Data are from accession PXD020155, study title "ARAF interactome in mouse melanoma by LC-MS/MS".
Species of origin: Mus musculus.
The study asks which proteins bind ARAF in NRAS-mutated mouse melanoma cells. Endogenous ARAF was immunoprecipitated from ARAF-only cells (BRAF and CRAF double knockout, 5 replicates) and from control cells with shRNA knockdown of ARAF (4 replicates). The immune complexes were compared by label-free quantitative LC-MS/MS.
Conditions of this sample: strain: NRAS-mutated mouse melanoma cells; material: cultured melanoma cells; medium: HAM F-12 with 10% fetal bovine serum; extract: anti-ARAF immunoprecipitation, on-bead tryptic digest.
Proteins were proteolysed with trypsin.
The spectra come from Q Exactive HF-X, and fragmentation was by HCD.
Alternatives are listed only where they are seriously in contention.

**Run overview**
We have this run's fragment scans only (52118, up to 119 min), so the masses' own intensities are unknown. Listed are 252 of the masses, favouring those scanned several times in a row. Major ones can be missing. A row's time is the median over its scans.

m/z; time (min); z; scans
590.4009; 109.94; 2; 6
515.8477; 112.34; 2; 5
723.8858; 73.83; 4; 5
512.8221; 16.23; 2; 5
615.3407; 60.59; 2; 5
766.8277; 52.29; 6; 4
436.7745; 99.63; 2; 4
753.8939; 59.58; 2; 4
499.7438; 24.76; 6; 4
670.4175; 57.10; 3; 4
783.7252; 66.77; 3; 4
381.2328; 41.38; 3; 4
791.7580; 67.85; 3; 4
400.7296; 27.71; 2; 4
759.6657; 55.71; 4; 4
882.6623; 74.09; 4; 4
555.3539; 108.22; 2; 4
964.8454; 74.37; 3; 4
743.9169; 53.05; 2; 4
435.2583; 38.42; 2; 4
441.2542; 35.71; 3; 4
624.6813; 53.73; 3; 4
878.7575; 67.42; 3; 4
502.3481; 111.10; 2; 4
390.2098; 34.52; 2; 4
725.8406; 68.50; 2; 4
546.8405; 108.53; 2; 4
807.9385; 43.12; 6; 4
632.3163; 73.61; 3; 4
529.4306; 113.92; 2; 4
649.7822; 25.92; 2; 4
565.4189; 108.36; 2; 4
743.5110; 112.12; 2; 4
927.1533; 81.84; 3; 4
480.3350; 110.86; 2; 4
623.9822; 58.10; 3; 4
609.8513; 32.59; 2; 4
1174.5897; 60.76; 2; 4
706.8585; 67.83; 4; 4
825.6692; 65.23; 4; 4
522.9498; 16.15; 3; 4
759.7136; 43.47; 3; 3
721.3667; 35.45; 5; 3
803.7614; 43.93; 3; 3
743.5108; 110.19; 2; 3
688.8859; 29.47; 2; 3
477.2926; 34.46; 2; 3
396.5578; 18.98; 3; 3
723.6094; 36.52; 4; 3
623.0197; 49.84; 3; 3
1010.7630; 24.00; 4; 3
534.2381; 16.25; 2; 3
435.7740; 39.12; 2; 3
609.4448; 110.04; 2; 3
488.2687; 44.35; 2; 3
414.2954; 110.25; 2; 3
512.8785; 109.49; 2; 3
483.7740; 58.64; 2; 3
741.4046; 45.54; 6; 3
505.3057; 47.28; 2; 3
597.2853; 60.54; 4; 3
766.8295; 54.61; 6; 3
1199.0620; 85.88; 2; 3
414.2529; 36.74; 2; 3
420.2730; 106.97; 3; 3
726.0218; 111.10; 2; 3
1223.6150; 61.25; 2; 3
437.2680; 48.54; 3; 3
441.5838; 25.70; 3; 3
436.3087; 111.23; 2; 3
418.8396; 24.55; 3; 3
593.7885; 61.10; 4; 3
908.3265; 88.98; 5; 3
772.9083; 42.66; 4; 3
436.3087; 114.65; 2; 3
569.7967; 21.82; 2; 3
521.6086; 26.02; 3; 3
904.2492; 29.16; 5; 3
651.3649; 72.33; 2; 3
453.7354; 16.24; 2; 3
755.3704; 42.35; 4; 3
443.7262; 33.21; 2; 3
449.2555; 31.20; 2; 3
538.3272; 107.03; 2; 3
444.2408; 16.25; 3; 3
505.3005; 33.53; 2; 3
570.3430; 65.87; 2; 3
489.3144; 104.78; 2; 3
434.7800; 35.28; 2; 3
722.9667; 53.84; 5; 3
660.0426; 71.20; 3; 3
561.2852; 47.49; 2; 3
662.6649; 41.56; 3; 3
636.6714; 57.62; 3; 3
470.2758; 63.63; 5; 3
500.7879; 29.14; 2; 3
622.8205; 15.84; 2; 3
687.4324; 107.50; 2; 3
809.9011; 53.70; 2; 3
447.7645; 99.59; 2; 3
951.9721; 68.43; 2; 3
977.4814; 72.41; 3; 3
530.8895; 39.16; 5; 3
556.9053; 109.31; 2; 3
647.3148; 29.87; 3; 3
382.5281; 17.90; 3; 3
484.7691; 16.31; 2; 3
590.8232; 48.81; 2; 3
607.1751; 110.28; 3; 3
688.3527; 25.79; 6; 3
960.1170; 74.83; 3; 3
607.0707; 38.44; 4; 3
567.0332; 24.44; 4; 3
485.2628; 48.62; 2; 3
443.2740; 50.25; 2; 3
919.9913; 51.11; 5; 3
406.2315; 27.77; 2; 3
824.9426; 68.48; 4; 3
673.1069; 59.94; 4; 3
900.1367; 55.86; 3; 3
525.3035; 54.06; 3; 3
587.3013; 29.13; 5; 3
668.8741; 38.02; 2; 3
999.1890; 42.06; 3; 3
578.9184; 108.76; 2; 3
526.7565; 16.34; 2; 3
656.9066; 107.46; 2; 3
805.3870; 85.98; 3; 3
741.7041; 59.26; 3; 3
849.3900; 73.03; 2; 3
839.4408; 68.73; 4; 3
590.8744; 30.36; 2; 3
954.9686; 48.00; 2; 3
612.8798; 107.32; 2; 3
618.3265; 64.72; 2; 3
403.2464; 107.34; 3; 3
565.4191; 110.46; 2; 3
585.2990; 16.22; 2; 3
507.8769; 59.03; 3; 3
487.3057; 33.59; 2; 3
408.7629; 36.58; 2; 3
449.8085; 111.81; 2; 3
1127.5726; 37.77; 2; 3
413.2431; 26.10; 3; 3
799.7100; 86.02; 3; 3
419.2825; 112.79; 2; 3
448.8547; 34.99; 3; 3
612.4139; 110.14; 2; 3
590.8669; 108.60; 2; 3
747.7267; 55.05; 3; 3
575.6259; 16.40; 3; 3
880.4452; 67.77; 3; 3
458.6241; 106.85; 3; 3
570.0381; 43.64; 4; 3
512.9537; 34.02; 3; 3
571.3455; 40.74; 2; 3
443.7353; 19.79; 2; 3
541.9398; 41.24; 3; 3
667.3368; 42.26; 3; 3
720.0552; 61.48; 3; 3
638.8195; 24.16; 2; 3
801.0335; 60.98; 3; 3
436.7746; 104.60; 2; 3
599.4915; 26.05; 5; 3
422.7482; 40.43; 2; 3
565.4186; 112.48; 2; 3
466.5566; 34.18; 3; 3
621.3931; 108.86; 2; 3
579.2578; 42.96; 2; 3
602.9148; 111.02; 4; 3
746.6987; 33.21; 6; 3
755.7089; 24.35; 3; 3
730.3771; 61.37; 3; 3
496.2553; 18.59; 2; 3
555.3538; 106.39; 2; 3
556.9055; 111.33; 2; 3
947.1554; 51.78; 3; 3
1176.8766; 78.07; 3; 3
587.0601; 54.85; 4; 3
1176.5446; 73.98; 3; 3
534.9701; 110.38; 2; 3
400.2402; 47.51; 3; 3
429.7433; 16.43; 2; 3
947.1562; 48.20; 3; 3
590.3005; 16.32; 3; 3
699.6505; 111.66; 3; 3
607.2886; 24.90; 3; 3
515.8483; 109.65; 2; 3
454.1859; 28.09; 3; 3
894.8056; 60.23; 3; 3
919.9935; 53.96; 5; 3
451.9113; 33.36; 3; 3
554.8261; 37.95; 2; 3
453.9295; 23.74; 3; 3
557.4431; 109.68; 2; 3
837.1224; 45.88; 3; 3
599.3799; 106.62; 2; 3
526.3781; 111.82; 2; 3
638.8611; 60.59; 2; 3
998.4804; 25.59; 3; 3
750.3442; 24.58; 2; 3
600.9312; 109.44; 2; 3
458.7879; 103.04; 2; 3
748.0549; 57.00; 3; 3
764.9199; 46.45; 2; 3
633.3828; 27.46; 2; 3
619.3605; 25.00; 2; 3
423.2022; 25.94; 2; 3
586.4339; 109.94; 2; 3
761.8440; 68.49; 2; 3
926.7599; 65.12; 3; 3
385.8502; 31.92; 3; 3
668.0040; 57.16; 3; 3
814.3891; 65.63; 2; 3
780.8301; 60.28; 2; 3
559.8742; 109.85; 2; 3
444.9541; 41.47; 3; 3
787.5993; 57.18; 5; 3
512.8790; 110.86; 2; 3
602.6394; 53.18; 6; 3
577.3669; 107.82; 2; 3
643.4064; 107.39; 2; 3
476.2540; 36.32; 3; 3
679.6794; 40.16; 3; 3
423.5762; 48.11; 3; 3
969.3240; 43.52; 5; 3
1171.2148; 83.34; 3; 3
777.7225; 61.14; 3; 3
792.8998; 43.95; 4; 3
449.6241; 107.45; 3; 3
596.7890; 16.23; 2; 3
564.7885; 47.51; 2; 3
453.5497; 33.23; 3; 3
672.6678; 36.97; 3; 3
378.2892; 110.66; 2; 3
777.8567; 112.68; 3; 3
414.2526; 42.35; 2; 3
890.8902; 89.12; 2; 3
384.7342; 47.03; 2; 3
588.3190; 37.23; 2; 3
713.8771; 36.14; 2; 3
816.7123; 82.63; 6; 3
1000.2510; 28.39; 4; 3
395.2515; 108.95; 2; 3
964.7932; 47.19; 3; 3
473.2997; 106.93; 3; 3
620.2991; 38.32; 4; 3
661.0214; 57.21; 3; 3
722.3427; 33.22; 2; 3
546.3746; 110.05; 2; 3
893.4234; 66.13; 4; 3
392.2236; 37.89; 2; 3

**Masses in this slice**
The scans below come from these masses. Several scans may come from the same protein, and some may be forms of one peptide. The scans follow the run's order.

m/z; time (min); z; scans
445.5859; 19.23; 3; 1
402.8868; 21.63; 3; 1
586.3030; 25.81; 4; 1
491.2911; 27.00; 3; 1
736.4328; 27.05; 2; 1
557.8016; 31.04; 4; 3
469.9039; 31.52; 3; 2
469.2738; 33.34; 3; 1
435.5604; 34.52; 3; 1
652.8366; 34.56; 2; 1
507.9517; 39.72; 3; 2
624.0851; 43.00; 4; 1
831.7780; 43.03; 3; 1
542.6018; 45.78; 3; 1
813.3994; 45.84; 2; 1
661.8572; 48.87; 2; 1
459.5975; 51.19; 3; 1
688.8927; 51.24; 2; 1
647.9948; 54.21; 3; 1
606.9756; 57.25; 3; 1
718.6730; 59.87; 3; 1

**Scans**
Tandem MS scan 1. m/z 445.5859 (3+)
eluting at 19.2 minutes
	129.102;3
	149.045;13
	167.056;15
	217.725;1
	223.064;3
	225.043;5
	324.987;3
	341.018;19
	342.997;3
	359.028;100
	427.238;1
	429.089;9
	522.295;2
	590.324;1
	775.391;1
Fragment assignments:
y5 590.324
y9²⁺ 522.295
y1-H2O 129.102
Assignment: YKPDLKEASRK (0.60)
Source protein: Protein SON (Son, Q9QX47), if the peptide is right

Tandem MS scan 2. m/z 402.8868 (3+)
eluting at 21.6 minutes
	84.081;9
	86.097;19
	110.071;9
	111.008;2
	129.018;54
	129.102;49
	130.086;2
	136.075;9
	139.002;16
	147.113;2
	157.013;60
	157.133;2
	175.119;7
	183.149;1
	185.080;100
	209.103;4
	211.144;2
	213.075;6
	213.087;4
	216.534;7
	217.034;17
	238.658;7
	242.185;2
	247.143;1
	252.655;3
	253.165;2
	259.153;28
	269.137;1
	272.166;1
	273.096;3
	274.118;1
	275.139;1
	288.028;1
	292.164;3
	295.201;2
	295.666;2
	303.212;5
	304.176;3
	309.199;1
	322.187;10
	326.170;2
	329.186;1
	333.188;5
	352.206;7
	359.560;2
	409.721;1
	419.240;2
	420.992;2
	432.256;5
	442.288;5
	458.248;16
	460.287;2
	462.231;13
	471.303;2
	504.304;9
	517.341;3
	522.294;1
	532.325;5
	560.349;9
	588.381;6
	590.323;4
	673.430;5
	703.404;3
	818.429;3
Fragment assignments:
y1 175.119
y3 333.188
y4 462.231
y5 590.323
y5²⁺ 295.666
y6 703.404
y6²⁺ 352.206
y7 818.429
y7²⁺ 409.721
y8²⁺ 458.248
y9²⁺ 522.294
b2 292.164
b2-NH3 275.139
Imm-K-NH3 84.081
Imm-L/I 86.097
Imm-Y 136.075
Assignment: YKPDLKEASR (0.99)
Source protein: Protein SON (Son, Q9QX47)

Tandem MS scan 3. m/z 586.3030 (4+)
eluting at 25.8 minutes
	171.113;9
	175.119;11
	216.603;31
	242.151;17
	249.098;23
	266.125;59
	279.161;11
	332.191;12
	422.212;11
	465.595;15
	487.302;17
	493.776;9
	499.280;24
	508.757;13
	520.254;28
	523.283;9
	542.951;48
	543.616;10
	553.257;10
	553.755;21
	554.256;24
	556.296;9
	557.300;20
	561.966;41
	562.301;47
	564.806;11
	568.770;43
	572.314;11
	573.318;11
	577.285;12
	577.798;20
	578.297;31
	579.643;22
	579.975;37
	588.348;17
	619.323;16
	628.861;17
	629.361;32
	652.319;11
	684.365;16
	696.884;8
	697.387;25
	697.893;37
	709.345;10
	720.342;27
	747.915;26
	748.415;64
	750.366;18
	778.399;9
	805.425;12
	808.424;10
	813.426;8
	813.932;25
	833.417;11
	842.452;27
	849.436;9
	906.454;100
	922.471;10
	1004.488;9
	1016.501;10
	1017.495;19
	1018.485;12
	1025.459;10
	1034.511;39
Fragment assignments: no assignments
Assignment: no confident match
Some peaks fit a peptide that may have been co-isolated: RQTNGYLNGYTPSRK/3 at m/z 585.64, with y4 487.302, y5 588.348, b6 720.342, y8 922.471, b9 1004.488

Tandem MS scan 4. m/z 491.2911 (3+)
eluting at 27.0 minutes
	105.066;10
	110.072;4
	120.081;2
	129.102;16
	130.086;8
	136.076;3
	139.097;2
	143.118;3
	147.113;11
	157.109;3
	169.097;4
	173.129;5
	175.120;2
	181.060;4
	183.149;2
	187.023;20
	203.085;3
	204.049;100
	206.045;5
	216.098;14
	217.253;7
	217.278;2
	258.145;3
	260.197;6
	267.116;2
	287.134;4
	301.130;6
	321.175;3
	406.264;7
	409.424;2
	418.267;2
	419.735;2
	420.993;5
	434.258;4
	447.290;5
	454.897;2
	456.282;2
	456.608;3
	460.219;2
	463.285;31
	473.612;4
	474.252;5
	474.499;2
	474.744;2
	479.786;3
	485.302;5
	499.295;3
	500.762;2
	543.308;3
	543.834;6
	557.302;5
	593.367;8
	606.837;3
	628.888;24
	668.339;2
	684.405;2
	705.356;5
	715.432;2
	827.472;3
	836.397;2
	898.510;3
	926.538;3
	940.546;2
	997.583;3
Fragment assignments:
y1 147.113
y2 260.197
y9²⁺ 479.786
y10²⁺ 543.834
y11²⁺ 593.367
y12²⁺ 628.888
b2 216.098
b3 287.134
b10²⁺ 500.762
b11²⁺ 557.302
b12²⁺ 606.837
y1-H2O 129.102
y1-NH3 130.086
y9-H2O 940.546
y13-NH3²⁺ 684.405
b8-H2O²⁺ 419.735
GSI internal 258.145
VKDR internal 499.295
Assignment: SQAVKDRAGSIVLK (0.99)
Source protein: Actin-related protein 2/3 complex subunit 5 (Arpc5, Q9CPW4)

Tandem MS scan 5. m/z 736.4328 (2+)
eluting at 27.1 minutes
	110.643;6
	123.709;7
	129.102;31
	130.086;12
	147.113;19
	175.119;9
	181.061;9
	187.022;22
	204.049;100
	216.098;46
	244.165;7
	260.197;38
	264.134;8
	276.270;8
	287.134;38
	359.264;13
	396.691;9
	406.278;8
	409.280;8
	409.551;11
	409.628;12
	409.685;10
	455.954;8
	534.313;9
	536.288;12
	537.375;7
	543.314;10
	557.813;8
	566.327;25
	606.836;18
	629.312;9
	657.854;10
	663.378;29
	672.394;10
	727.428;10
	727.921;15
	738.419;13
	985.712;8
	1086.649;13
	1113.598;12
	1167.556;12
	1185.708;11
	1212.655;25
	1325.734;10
Same neutral mass as scan 4, at another charge and at about the same time. The peaks in common include that scan's b2, b3, b12²⁺, y1 and y2.
Fragment assignments:
y1 147.113
y2 260.197
y3 359.264
y10 1086.649
y11 1185.708
b2 216.098
b3 287.134
b11 1113.598
b12 1212.655
b12²⁺ 606.836
b13 1325.734
b13²⁺ 663.378
y1-H2O 129.102
y1-NH3 130.086
precursor-H2O²⁺ 727.428
precursor-NH3²⁺ 727.921
Assignment: SQAVKDRAGSIVLK (0.90)
Source protein: Actin-related protein 2/3 complex subunit 5 (Arpc5, Q9CPW4)

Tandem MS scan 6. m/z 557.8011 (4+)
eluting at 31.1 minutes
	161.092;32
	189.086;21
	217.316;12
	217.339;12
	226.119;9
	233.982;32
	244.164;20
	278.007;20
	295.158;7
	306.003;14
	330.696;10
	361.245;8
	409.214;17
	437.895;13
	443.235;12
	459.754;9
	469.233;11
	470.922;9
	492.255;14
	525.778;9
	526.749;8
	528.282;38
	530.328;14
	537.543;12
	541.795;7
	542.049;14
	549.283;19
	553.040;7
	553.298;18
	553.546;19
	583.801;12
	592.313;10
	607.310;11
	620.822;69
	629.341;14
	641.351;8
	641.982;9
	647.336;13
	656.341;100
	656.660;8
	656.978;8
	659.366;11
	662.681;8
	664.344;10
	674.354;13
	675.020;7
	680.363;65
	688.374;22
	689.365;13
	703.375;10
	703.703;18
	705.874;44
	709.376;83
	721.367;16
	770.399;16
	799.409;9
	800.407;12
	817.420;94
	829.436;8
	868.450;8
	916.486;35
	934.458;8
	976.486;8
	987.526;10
Fragment assignments:
y2 244.164
y5 530.328
y6 659.366
b4 443.235
b7 800.407
b8²⁺ 469.233
b9²⁺ 525.778
b10²⁺ 607.310
b12²⁺ 721.367
precursor-H2O⁴⁺ 553.298
precursor-NH3⁴⁺ 553.546
Assignment: RTGQPM(ox)IHIYLDKETGKPK (0.90)
Source protein: RNA-binding protein EWS (Ewsr1, Q61545)
Likely also present: TSFRPVEVAGQHGGRSAETLK/4 at m/z 557.54, with b2 189.086, y3 361.245, b4 492.255, b6 688.374, b7 817.420, b8 916.486, b9 987.526

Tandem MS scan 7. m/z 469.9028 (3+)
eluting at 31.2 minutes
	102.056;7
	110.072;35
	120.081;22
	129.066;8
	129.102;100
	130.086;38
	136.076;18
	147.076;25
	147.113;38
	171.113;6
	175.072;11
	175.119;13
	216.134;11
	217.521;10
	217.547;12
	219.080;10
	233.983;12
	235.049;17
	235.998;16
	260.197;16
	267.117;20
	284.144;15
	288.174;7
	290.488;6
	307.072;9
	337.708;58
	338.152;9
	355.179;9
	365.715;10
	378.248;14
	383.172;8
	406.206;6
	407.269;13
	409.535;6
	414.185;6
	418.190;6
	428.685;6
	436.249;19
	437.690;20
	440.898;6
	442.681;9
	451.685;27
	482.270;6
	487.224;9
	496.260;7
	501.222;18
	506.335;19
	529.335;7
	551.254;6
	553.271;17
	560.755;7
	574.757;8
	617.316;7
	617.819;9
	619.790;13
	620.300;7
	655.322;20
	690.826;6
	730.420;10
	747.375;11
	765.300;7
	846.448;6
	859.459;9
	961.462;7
Fragment assignments:
y1 147.113
y2 260.197
y3 407.269
y4 506.335
y6 730.420
y6²⁺ 365.715
y7 859.459
y9²⁺ 553.271
y10²⁺ 617.316
b2 175.072
b4 418.190
b7 765.300
b8²⁺ 451.685
b9²⁺ 501.222
b10²⁺ 574.757
y1-H2O 129.102
y1-NH3 130.086
b8-H2O²⁺ 442.681
a2 147.076
Imm-E 102.056
Imm-H 110.072
Imm-F 120.081
y10²⁺+i 617.819
Assignment: SSKDMESHVFLK (0.99)
Source protein: Mediator of RNA polymerase II transcription subunit 15 (Med15, Q924H2)

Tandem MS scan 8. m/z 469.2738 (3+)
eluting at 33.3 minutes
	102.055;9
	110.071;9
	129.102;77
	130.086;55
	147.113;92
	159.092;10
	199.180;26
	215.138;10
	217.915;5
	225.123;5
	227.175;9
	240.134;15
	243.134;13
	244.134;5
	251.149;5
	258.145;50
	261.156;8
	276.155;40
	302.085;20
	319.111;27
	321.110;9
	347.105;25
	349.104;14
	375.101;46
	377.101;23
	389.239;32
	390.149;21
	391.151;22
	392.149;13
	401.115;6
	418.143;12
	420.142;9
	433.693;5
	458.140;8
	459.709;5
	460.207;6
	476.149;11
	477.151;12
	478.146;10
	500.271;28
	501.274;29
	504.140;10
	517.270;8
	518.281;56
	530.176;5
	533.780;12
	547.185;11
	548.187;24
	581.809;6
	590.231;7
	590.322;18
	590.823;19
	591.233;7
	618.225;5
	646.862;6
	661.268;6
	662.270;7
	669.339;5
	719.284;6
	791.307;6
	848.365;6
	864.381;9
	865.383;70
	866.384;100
Fragment assignments:
y1 147.113
y2 261.156
y8²⁺ 533.780
y9²⁺ 590.322
y10²⁺ 646.862
b2 227.175
y1-H2O 129.102
y1-NH3 130.086
y9-NH3²⁺ 581.809
a2 199.180
Imm-H 110.071
y9²⁺+i 590.823
Assignment: LIIHFRDIHNK (0.99)
Source protein: Mediator of RNA polymerase II transcription subunit 15 (Med15, Q924H2)

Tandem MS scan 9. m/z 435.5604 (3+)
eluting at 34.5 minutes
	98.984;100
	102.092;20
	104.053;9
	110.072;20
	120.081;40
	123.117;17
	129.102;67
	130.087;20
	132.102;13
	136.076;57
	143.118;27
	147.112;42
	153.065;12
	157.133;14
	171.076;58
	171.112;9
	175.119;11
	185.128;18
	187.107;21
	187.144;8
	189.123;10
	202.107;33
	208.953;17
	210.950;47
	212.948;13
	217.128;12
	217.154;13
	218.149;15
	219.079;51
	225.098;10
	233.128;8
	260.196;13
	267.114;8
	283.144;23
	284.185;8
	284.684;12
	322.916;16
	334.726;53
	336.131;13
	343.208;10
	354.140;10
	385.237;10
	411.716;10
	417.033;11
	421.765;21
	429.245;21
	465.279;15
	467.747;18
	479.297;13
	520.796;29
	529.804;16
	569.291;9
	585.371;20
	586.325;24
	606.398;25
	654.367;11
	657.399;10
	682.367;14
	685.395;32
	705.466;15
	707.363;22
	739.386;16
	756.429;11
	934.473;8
Fragment assignments:
y1 147.112
y2 218.149
y5 606.398
y6 705.466
y7²⁺ 421.765
y8²⁺ 465.279
y9²⁺ 529.804
y1-H2O 129.102
y1-NH3 130.087
y9-H2O²⁺ 520.796
y10-H2O²⁺ 586.325
a2 219.079
ESH-H2O internal 336.131
ESH internal 354.140
Imm-M 104.053
Imm-H 110.072
Imm-F 120.081
Assignment: DMESHVFLKAK (0.99)
Source protein: Mediator of RNA polymerase II transcription subunit 15 (Med15, Q924H2)

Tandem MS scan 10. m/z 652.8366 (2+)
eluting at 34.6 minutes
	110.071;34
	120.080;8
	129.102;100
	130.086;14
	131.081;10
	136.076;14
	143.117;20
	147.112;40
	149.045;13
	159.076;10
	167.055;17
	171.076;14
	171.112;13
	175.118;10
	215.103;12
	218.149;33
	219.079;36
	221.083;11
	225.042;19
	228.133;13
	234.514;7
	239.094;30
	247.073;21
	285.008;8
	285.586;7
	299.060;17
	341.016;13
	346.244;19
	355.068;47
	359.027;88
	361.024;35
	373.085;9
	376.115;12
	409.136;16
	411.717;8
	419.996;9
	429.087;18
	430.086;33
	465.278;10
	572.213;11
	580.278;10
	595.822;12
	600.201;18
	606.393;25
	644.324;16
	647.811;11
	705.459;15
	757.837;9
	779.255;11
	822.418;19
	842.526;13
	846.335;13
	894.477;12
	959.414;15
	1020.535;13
The same neutral mass as scan 9, in a different charge state and at about the same time. Shared peaks include that scan's y1, y2, y5, y6 and y8²⁺.
Fragment assignments:
y1 147.112
y2 218.149
y3 346.244
y5 606.393
y6 705.459
y7 842.526
y8²⁺ 465.278
b2 247.073
b3 376.115
b5 600.201
b7 846.335
b8 959.414
y1-H2O 129.102
y1-NH3 130.086
a2 219.079
a5 572.213
precursor-NH3²⁺ 644.324
Imm-H 110.071
Imm-F 120.080
Assignment: DMESHVFLKAK (0.99)
Source protein: Mediator of RNA polymerase II transcription subunit 15 (Med15, Q924H2)

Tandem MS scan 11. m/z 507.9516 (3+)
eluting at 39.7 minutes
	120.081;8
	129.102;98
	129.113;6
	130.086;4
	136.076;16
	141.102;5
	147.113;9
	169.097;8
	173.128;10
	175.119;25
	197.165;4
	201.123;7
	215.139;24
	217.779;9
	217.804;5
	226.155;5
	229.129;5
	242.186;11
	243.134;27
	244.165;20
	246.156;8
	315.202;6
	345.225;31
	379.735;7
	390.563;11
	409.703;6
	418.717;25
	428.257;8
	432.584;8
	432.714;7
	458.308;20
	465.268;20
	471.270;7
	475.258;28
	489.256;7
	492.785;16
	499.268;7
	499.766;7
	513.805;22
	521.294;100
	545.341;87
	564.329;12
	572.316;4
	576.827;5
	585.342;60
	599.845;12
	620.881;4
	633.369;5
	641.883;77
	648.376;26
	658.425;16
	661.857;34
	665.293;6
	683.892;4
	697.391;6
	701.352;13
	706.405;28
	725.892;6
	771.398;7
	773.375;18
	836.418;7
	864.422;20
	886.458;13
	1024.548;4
Fragment assignments:
y1 175.119
y2 246.156
y3 345.225
y4 458.308
y5 545.341
y6 658.425
y11²⁺ 661.857
b5 572.316
b6 701.352
b7 864.422
b7²⁺ 432.714
b8²⁺ 489.256
y2-NH3 229.129
Imm-R 129.113
Imm-Y 136.076
Assignment: AKTRDEYLSLVAR (0.99)
Source protein: Mediator of RNA polymerase II transcription subunit 15 (Med15, Q924H2)

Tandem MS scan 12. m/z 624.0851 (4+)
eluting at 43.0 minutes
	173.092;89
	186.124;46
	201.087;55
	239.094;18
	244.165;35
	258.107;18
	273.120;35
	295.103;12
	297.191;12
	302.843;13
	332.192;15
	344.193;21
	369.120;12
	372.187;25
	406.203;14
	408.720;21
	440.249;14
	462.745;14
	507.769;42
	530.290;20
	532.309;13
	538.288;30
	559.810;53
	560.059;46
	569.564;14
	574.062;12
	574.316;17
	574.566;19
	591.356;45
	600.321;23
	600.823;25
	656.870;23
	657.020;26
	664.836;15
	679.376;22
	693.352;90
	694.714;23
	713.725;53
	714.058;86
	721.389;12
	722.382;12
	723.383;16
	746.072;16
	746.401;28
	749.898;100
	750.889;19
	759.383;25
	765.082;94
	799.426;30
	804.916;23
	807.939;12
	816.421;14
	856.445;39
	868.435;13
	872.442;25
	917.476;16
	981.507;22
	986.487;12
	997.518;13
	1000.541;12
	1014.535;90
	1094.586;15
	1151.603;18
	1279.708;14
Fragment assignments:
y3 332.192
y5 532.309
y6 679.376
y7 816.421
y7²⁺ 408.720
y8 917.476
y9 1014.535
y9²⁺ 507.769
y11²⁺ 600.321
y12²⁺ 656.870
y13²⁺ 721.389
y15²⁺ 799.426
y18³⁺ 657.020
y19³⁺ 694.714
y20³⁺ 713.725
y21³⁺ 746.072
y21⁴⁺ 559.810
y22³⁺ 765.082
y22⁴⁺ 574.062
b2 201.087
b3 258.107
b19²⁺ 981.507
b22³⁺ 759.383
y9-NH3 997.518
a2 173.092
GK internal 186.124
y21⁴⁺+i 560.059
y22⁴⁺+i 574.316
y22⁴⁺+2i 574.566
y11²⁺+i 600.823
y20³⁺+i 714.058
y21³⁺+i 746.401
Assignment: AEGPGLNRTGVELGKPTHFTVNAK (0.99)
Source protein: Filamin-A (Flna, Q8BTM8)

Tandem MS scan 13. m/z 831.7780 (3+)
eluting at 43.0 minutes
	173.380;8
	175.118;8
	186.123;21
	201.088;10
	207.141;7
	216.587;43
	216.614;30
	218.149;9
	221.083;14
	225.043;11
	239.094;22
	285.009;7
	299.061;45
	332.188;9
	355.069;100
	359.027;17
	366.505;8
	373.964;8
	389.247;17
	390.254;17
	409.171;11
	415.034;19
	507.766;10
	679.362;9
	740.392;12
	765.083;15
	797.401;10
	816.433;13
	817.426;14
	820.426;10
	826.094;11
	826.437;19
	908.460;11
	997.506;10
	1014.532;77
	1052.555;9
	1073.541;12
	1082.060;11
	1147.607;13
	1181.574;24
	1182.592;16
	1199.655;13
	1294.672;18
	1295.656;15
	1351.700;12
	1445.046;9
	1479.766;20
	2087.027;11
Same neutral mass as scan 12, at another charge and at about the same time. The peaks in common include scan 12's b2, y3, y7, y9, y9²⁺ and y22³⁺.
Fragment assignments:
y2 218.149
y3 332.188
y7 816.433
y9 1014.532
y9²⁺ 507.766
y11 1199.655
y22³⁺ 765.083
b2 201.088
b11 1052.555
b12 1181.574
b13 1294.672
b14 1351.700
b15 1479.766
b15²⁺ 740.392
y9-NH3 997.506
precursor-NH3³⁺ 826.094
Assignment: AEGPGLNRTGVELGKPTHFTVNAK (0.90)
Source protein: Filamin-A (Flna, Q8BTM8)

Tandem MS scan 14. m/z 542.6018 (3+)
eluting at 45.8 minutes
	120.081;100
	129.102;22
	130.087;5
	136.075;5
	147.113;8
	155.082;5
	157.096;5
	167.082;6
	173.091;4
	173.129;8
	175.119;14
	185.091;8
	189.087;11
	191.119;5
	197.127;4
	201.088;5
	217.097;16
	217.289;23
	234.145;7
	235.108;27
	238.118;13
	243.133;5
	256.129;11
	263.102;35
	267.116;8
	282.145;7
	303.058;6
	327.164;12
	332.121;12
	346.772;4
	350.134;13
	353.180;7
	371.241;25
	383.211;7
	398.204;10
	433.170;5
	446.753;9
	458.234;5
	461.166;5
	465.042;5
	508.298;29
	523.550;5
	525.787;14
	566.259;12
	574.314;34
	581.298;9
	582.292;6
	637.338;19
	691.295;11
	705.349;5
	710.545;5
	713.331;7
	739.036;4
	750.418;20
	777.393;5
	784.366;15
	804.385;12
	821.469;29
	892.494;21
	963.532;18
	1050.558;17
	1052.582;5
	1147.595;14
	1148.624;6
Fragment assignments:
y1 175.119
y3 371.241
y4 508.298
y5 637.338
y6 750.418
y7 821.469
y8 892.494
y8²⁺ 446.753
y9 963.532
y10 1050.558
y10²⁺ 525.787
y11²⁺ 574.314
b2 263.102
b3 350.134
b3-H2O 332.121
b4-H2O 461.166
a2 235.108
PS-CO internal 157.096
PS-H2O internal 167.082
PS internal 185.091
PV internal 197.127
PSA-H2O internal 238.118
LE internal 243.133
PSA internal 256.129
PSAA internal 327.164
PSAAA internal 398.204
Imm-F 120.081
Assignment: FDSEPSAAALEHPVR (0.99)
Source protein: Protein SON (Son, Q9QX47)

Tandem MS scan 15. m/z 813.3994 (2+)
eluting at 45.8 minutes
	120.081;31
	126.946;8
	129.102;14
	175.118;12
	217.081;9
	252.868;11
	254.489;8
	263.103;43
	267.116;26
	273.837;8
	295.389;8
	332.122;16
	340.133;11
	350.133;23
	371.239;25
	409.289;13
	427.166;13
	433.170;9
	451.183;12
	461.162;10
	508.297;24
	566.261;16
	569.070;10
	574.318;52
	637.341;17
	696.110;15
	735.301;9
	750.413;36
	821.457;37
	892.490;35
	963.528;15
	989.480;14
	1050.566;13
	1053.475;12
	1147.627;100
Same neutral mass as scan 14, in a different charge state and at about the same time. Shared peaks include that scan's y4, y5, y6, y7, y8, y9, y10 and y11²⁺.
Fragment assignments:
y1 175.118
y3 371.239
y4 508.297
y5 637.341
y6 750.413
y7 821.457
y8 892.490
y9 963.528
y10 1050.566
y11 1147.627
y11²⁺ 574.318
b2 263.103
b3 350.133
b3-H2O 332.122
b4-H2O 461.162
SE internal 217.081
Imm-F 120.081
Assignment: FDSEPSAAALEHPVR (0.99)
Source protein: Protein SON (Son, Q9QX47)

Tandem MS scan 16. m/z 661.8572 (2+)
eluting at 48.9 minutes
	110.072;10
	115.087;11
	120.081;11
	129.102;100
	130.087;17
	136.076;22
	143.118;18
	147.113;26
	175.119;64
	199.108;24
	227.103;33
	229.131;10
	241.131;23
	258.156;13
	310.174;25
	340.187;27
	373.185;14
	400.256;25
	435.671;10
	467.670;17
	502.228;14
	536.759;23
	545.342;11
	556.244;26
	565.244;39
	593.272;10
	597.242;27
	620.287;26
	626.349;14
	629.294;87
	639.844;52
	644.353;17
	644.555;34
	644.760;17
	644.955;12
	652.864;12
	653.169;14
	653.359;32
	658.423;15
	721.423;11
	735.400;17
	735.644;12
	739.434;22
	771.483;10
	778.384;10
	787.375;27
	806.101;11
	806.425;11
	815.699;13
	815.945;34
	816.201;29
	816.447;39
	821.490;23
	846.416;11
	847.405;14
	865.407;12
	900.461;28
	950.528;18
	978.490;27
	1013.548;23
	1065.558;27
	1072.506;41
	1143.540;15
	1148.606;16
Compared with scan 11, this peptide measures about 199.13 Da lighter. The peaks in common include that scan's y1, y5 and y6. Moved by the same mass: that scan's b5 to 373.185 (b3 here), b6 to 502.228 (b4 here).
Fragment assignments:
y1 175.119
y5 545.342
y6 658.423
y7 821.490
y8 950.528
y9 1065.558
b2 258.156
b3 373.185
b4 502.228
b6 778.384
b7 865.407
b8 978.490
b10 1148.606
y2-NH3 229.131
b2-NH3 241.131
b7-H2O 847.405
precursor-H2O²⁺ 652.864
Imm-Y 136.076
Assignment: TRDEYLSLVAR (0.99)
Source protein: Mediator of RNA polymerase II transcription subunit 15 (Med15, Q924H2)
Likely also present: GIKTPEIVAPESAHAAFDK/3 at m/z 661.02, with y1 147.113, b4 400.256, b6 626.349, b7 739.434, y8 846.416, y10 1072.506, y11 1143.540

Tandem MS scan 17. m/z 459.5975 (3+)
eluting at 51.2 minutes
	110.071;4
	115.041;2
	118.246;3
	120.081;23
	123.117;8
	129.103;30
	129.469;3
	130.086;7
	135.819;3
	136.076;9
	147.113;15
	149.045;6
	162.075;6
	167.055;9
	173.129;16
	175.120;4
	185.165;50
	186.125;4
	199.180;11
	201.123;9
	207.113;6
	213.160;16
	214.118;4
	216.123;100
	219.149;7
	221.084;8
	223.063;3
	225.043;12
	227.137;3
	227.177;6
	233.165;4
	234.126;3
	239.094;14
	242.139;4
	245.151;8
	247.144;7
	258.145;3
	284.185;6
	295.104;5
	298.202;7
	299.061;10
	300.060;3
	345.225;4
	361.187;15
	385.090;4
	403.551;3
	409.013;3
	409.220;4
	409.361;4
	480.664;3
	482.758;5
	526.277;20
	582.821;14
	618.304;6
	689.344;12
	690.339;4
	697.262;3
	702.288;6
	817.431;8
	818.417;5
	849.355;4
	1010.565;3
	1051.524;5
Fragment assignments:
y1 147.113
y5 618.304
y6 689.344
y7 817.431
y7²⁺ 409.220
y8²⁺ 482.758
y9 1051.524
y9²⁺ 526.277
y10²⁺ 582.821
b2 213.160
y1-H2O 129.103
y1-NH3 130.086
y2-H2O 258.145
a2 185.165
Imm-F 120.081
Assignment: VLISFKANDIEK (0.99)
Source protein: Actin-related protein 2/3 complex subunit 5 (Arpc5, Q9CPW4)

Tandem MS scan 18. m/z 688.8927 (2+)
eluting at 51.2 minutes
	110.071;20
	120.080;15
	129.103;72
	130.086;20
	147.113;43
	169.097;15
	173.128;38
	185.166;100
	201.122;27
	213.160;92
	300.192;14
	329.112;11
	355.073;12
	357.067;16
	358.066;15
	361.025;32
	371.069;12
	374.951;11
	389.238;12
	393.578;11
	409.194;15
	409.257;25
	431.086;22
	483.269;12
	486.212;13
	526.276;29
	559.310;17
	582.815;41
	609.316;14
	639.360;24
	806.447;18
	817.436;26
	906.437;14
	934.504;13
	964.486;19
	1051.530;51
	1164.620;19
Same neutral mass as scan 17, in a different charge state and at about the same time. Recurring here: scan 17's b2, y1, y7, y9, y9²⁺ and y10²⁺.
Fragment assignments:
y1 147.113
y3 389.238
y7 817.436
y9 1051.530
y9²⁺ 526.276
y10 1164.620
y10²⁺ 582.815
y11²⁺ 639.360
b2 213.160
y1-H2O 129.103
y1-NH3 130.086
a2 185.166
IS-CO internal 173.128
IS internal 201.122
Imm-F 120.080
Assignment: VLISFKANDIEK (0.99)
Source protein: Actin-related protein 2/3 complex subunit 5 (Arpc5, Q9CPW4)

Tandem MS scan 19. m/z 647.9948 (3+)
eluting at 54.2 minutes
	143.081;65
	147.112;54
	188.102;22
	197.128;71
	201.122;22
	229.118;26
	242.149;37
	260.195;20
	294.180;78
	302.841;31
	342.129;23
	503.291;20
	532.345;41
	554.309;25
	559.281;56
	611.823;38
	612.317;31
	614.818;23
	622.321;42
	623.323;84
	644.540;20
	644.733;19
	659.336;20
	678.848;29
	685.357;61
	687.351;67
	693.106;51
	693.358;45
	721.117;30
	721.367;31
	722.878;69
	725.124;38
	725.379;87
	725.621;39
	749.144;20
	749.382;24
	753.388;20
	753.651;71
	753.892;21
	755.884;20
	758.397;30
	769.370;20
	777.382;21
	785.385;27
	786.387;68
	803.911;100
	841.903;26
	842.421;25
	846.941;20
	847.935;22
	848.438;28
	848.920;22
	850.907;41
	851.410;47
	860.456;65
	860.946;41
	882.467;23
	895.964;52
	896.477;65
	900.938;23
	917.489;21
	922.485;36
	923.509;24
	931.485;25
Fragment assignments:
y1 147.112
y2 260.195
y5 532.345
y8 922.485
y10²⁺ 554.309
y11²⁺ 611.823
y12²⁺ 685.357
y13²⁺ 786.387
y14²⁺ 850.907
b2 143.081
b3 242.149
y13-H2O²⁺ 777.382
y14²⁺+i 851.410
Assignment: AAVEW(ox)FDGKDFQGSKLK (0.75)
Source protein: RNA-binding protein EWS (Ewsr1, Q61545), if the peptide is right

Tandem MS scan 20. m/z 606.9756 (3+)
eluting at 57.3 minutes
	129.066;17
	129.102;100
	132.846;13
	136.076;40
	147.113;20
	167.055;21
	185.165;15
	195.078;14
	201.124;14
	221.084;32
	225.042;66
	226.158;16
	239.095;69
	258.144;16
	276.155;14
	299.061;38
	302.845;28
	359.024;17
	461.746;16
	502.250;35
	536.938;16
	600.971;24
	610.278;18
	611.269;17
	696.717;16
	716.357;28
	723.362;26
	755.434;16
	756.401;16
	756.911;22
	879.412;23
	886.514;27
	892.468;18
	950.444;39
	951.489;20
Fragment assignments:
y1 147.113
y2 276.155
y4 502.250
y7 879.412
y8 950.444
y1-H2O 129.102
y2-H2O 258.144
b5-H2O 610.278
b5-NH3 611.269
b6-H2O 723.362
precursor-H2O³⁺ 600.971
Assignment: QQEELLKAFETPEEK (0.90)
Source protein: Splicing factor Cactin (Cactin, Q9CS00)

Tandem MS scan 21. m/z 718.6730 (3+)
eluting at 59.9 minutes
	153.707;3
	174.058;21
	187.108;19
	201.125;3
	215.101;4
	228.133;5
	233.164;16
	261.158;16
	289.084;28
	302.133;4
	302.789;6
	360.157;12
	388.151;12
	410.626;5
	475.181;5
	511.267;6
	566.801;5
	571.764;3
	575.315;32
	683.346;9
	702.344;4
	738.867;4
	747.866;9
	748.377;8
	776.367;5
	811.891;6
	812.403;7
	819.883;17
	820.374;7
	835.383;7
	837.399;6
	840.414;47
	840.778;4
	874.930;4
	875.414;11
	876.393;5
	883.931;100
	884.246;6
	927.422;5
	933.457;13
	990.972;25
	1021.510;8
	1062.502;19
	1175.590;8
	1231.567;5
Fragment assignments:
y9²⁺ 575.315
y11²⁺ 683.346
y12²⁺ 747.866
y13²⁺ 811.891
y14²⁺ 840.414
y15²⁺ 883.931
y16²⁺ 933.457
y17²⁺ 990.972
b1 174.058
b2 289.084
b3 388.151
b4 475.181
y9-NH3²⁺ 566.801
y12-H2O²⁺ 738.867
y15-H2O²⁺ 874.930
y15-NH3²⁺ 875.414
a3 360.157
VS internal 187.108
DV internal 215.101
DVS internal 302.133
Assignment: (ac)-MDVSGQETDWRSAAFRQK (0.90)
Source protein: Mediator of RNA polymerase II transcription subunit 15 (Med15, Q924H2)

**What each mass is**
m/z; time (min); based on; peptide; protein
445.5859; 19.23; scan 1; YKPDLKEASRK (uncertain); Son, if the peptide is right
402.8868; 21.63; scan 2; YKPDLKEASR; Son
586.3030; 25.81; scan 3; unlabelled; -
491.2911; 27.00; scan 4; SQAVKDRAGSIVLK; Arpc5
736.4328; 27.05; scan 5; SQAVKDRAGSIVLK; Arpc5
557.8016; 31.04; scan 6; RTGQPM(ox)IHIYLDKETGKPK; Ewsr1
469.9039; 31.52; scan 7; SSKDMESHVFLK; Med15
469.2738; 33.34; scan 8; LIIHFRDIHNK; Med15
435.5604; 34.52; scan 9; DMESHVFLKAK; Med15
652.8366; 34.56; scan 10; DMESHVFLKAK; Med15
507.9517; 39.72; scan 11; AKTRDEYLSLVAR; Med15
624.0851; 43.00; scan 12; AEGPGLNRTGVELGKPTHFTVNAK; Flna
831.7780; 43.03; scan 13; AEGPGLNRTGVELGKPTHFTVNAK; Flna
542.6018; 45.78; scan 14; FDSEPSAAALEHPVR; Son
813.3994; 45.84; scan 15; FDSEPSAAALEHPVR; Son
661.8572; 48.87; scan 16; TRDEYLSLVAR; Med15
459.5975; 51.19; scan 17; VLISFKANDIEK; Arpc5
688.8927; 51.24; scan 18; VLISFKANDIEK; Arpc5
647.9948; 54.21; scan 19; AAVEW(ox)FDGKDFQGSKLK (uncertain); Ewsr1, if the peptide is right
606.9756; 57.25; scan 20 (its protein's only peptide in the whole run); QQEELLKAFETPEEK; Cactin (rests on one peptide)
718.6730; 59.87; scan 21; (ac)-MDVSGQETDWRSAAFRQK; Med15

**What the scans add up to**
- Scans 2, 14 and 15: 2 peptides of Protein SON (Son, Q9QX47). These scans cover residues 79-88 and 156-170 of its 2444 residues. Scan 1 may belong here too.
- Scans 4, 5, 17 and 18: 2 peptides of Actin-related protein 2/3 complex subunit 5 (Arpc5, Q9CPW4). These scans cover residues 68-93 of its 151 residues.
- Scans 7, 8, 9, 10, 11, 16 and 21: 6 peptides of Mediator of RNA polymerase II transcription subunit 15 (Med15, Q924H2). These scans cover residues 1-18 and 37-72 of its 789 residues.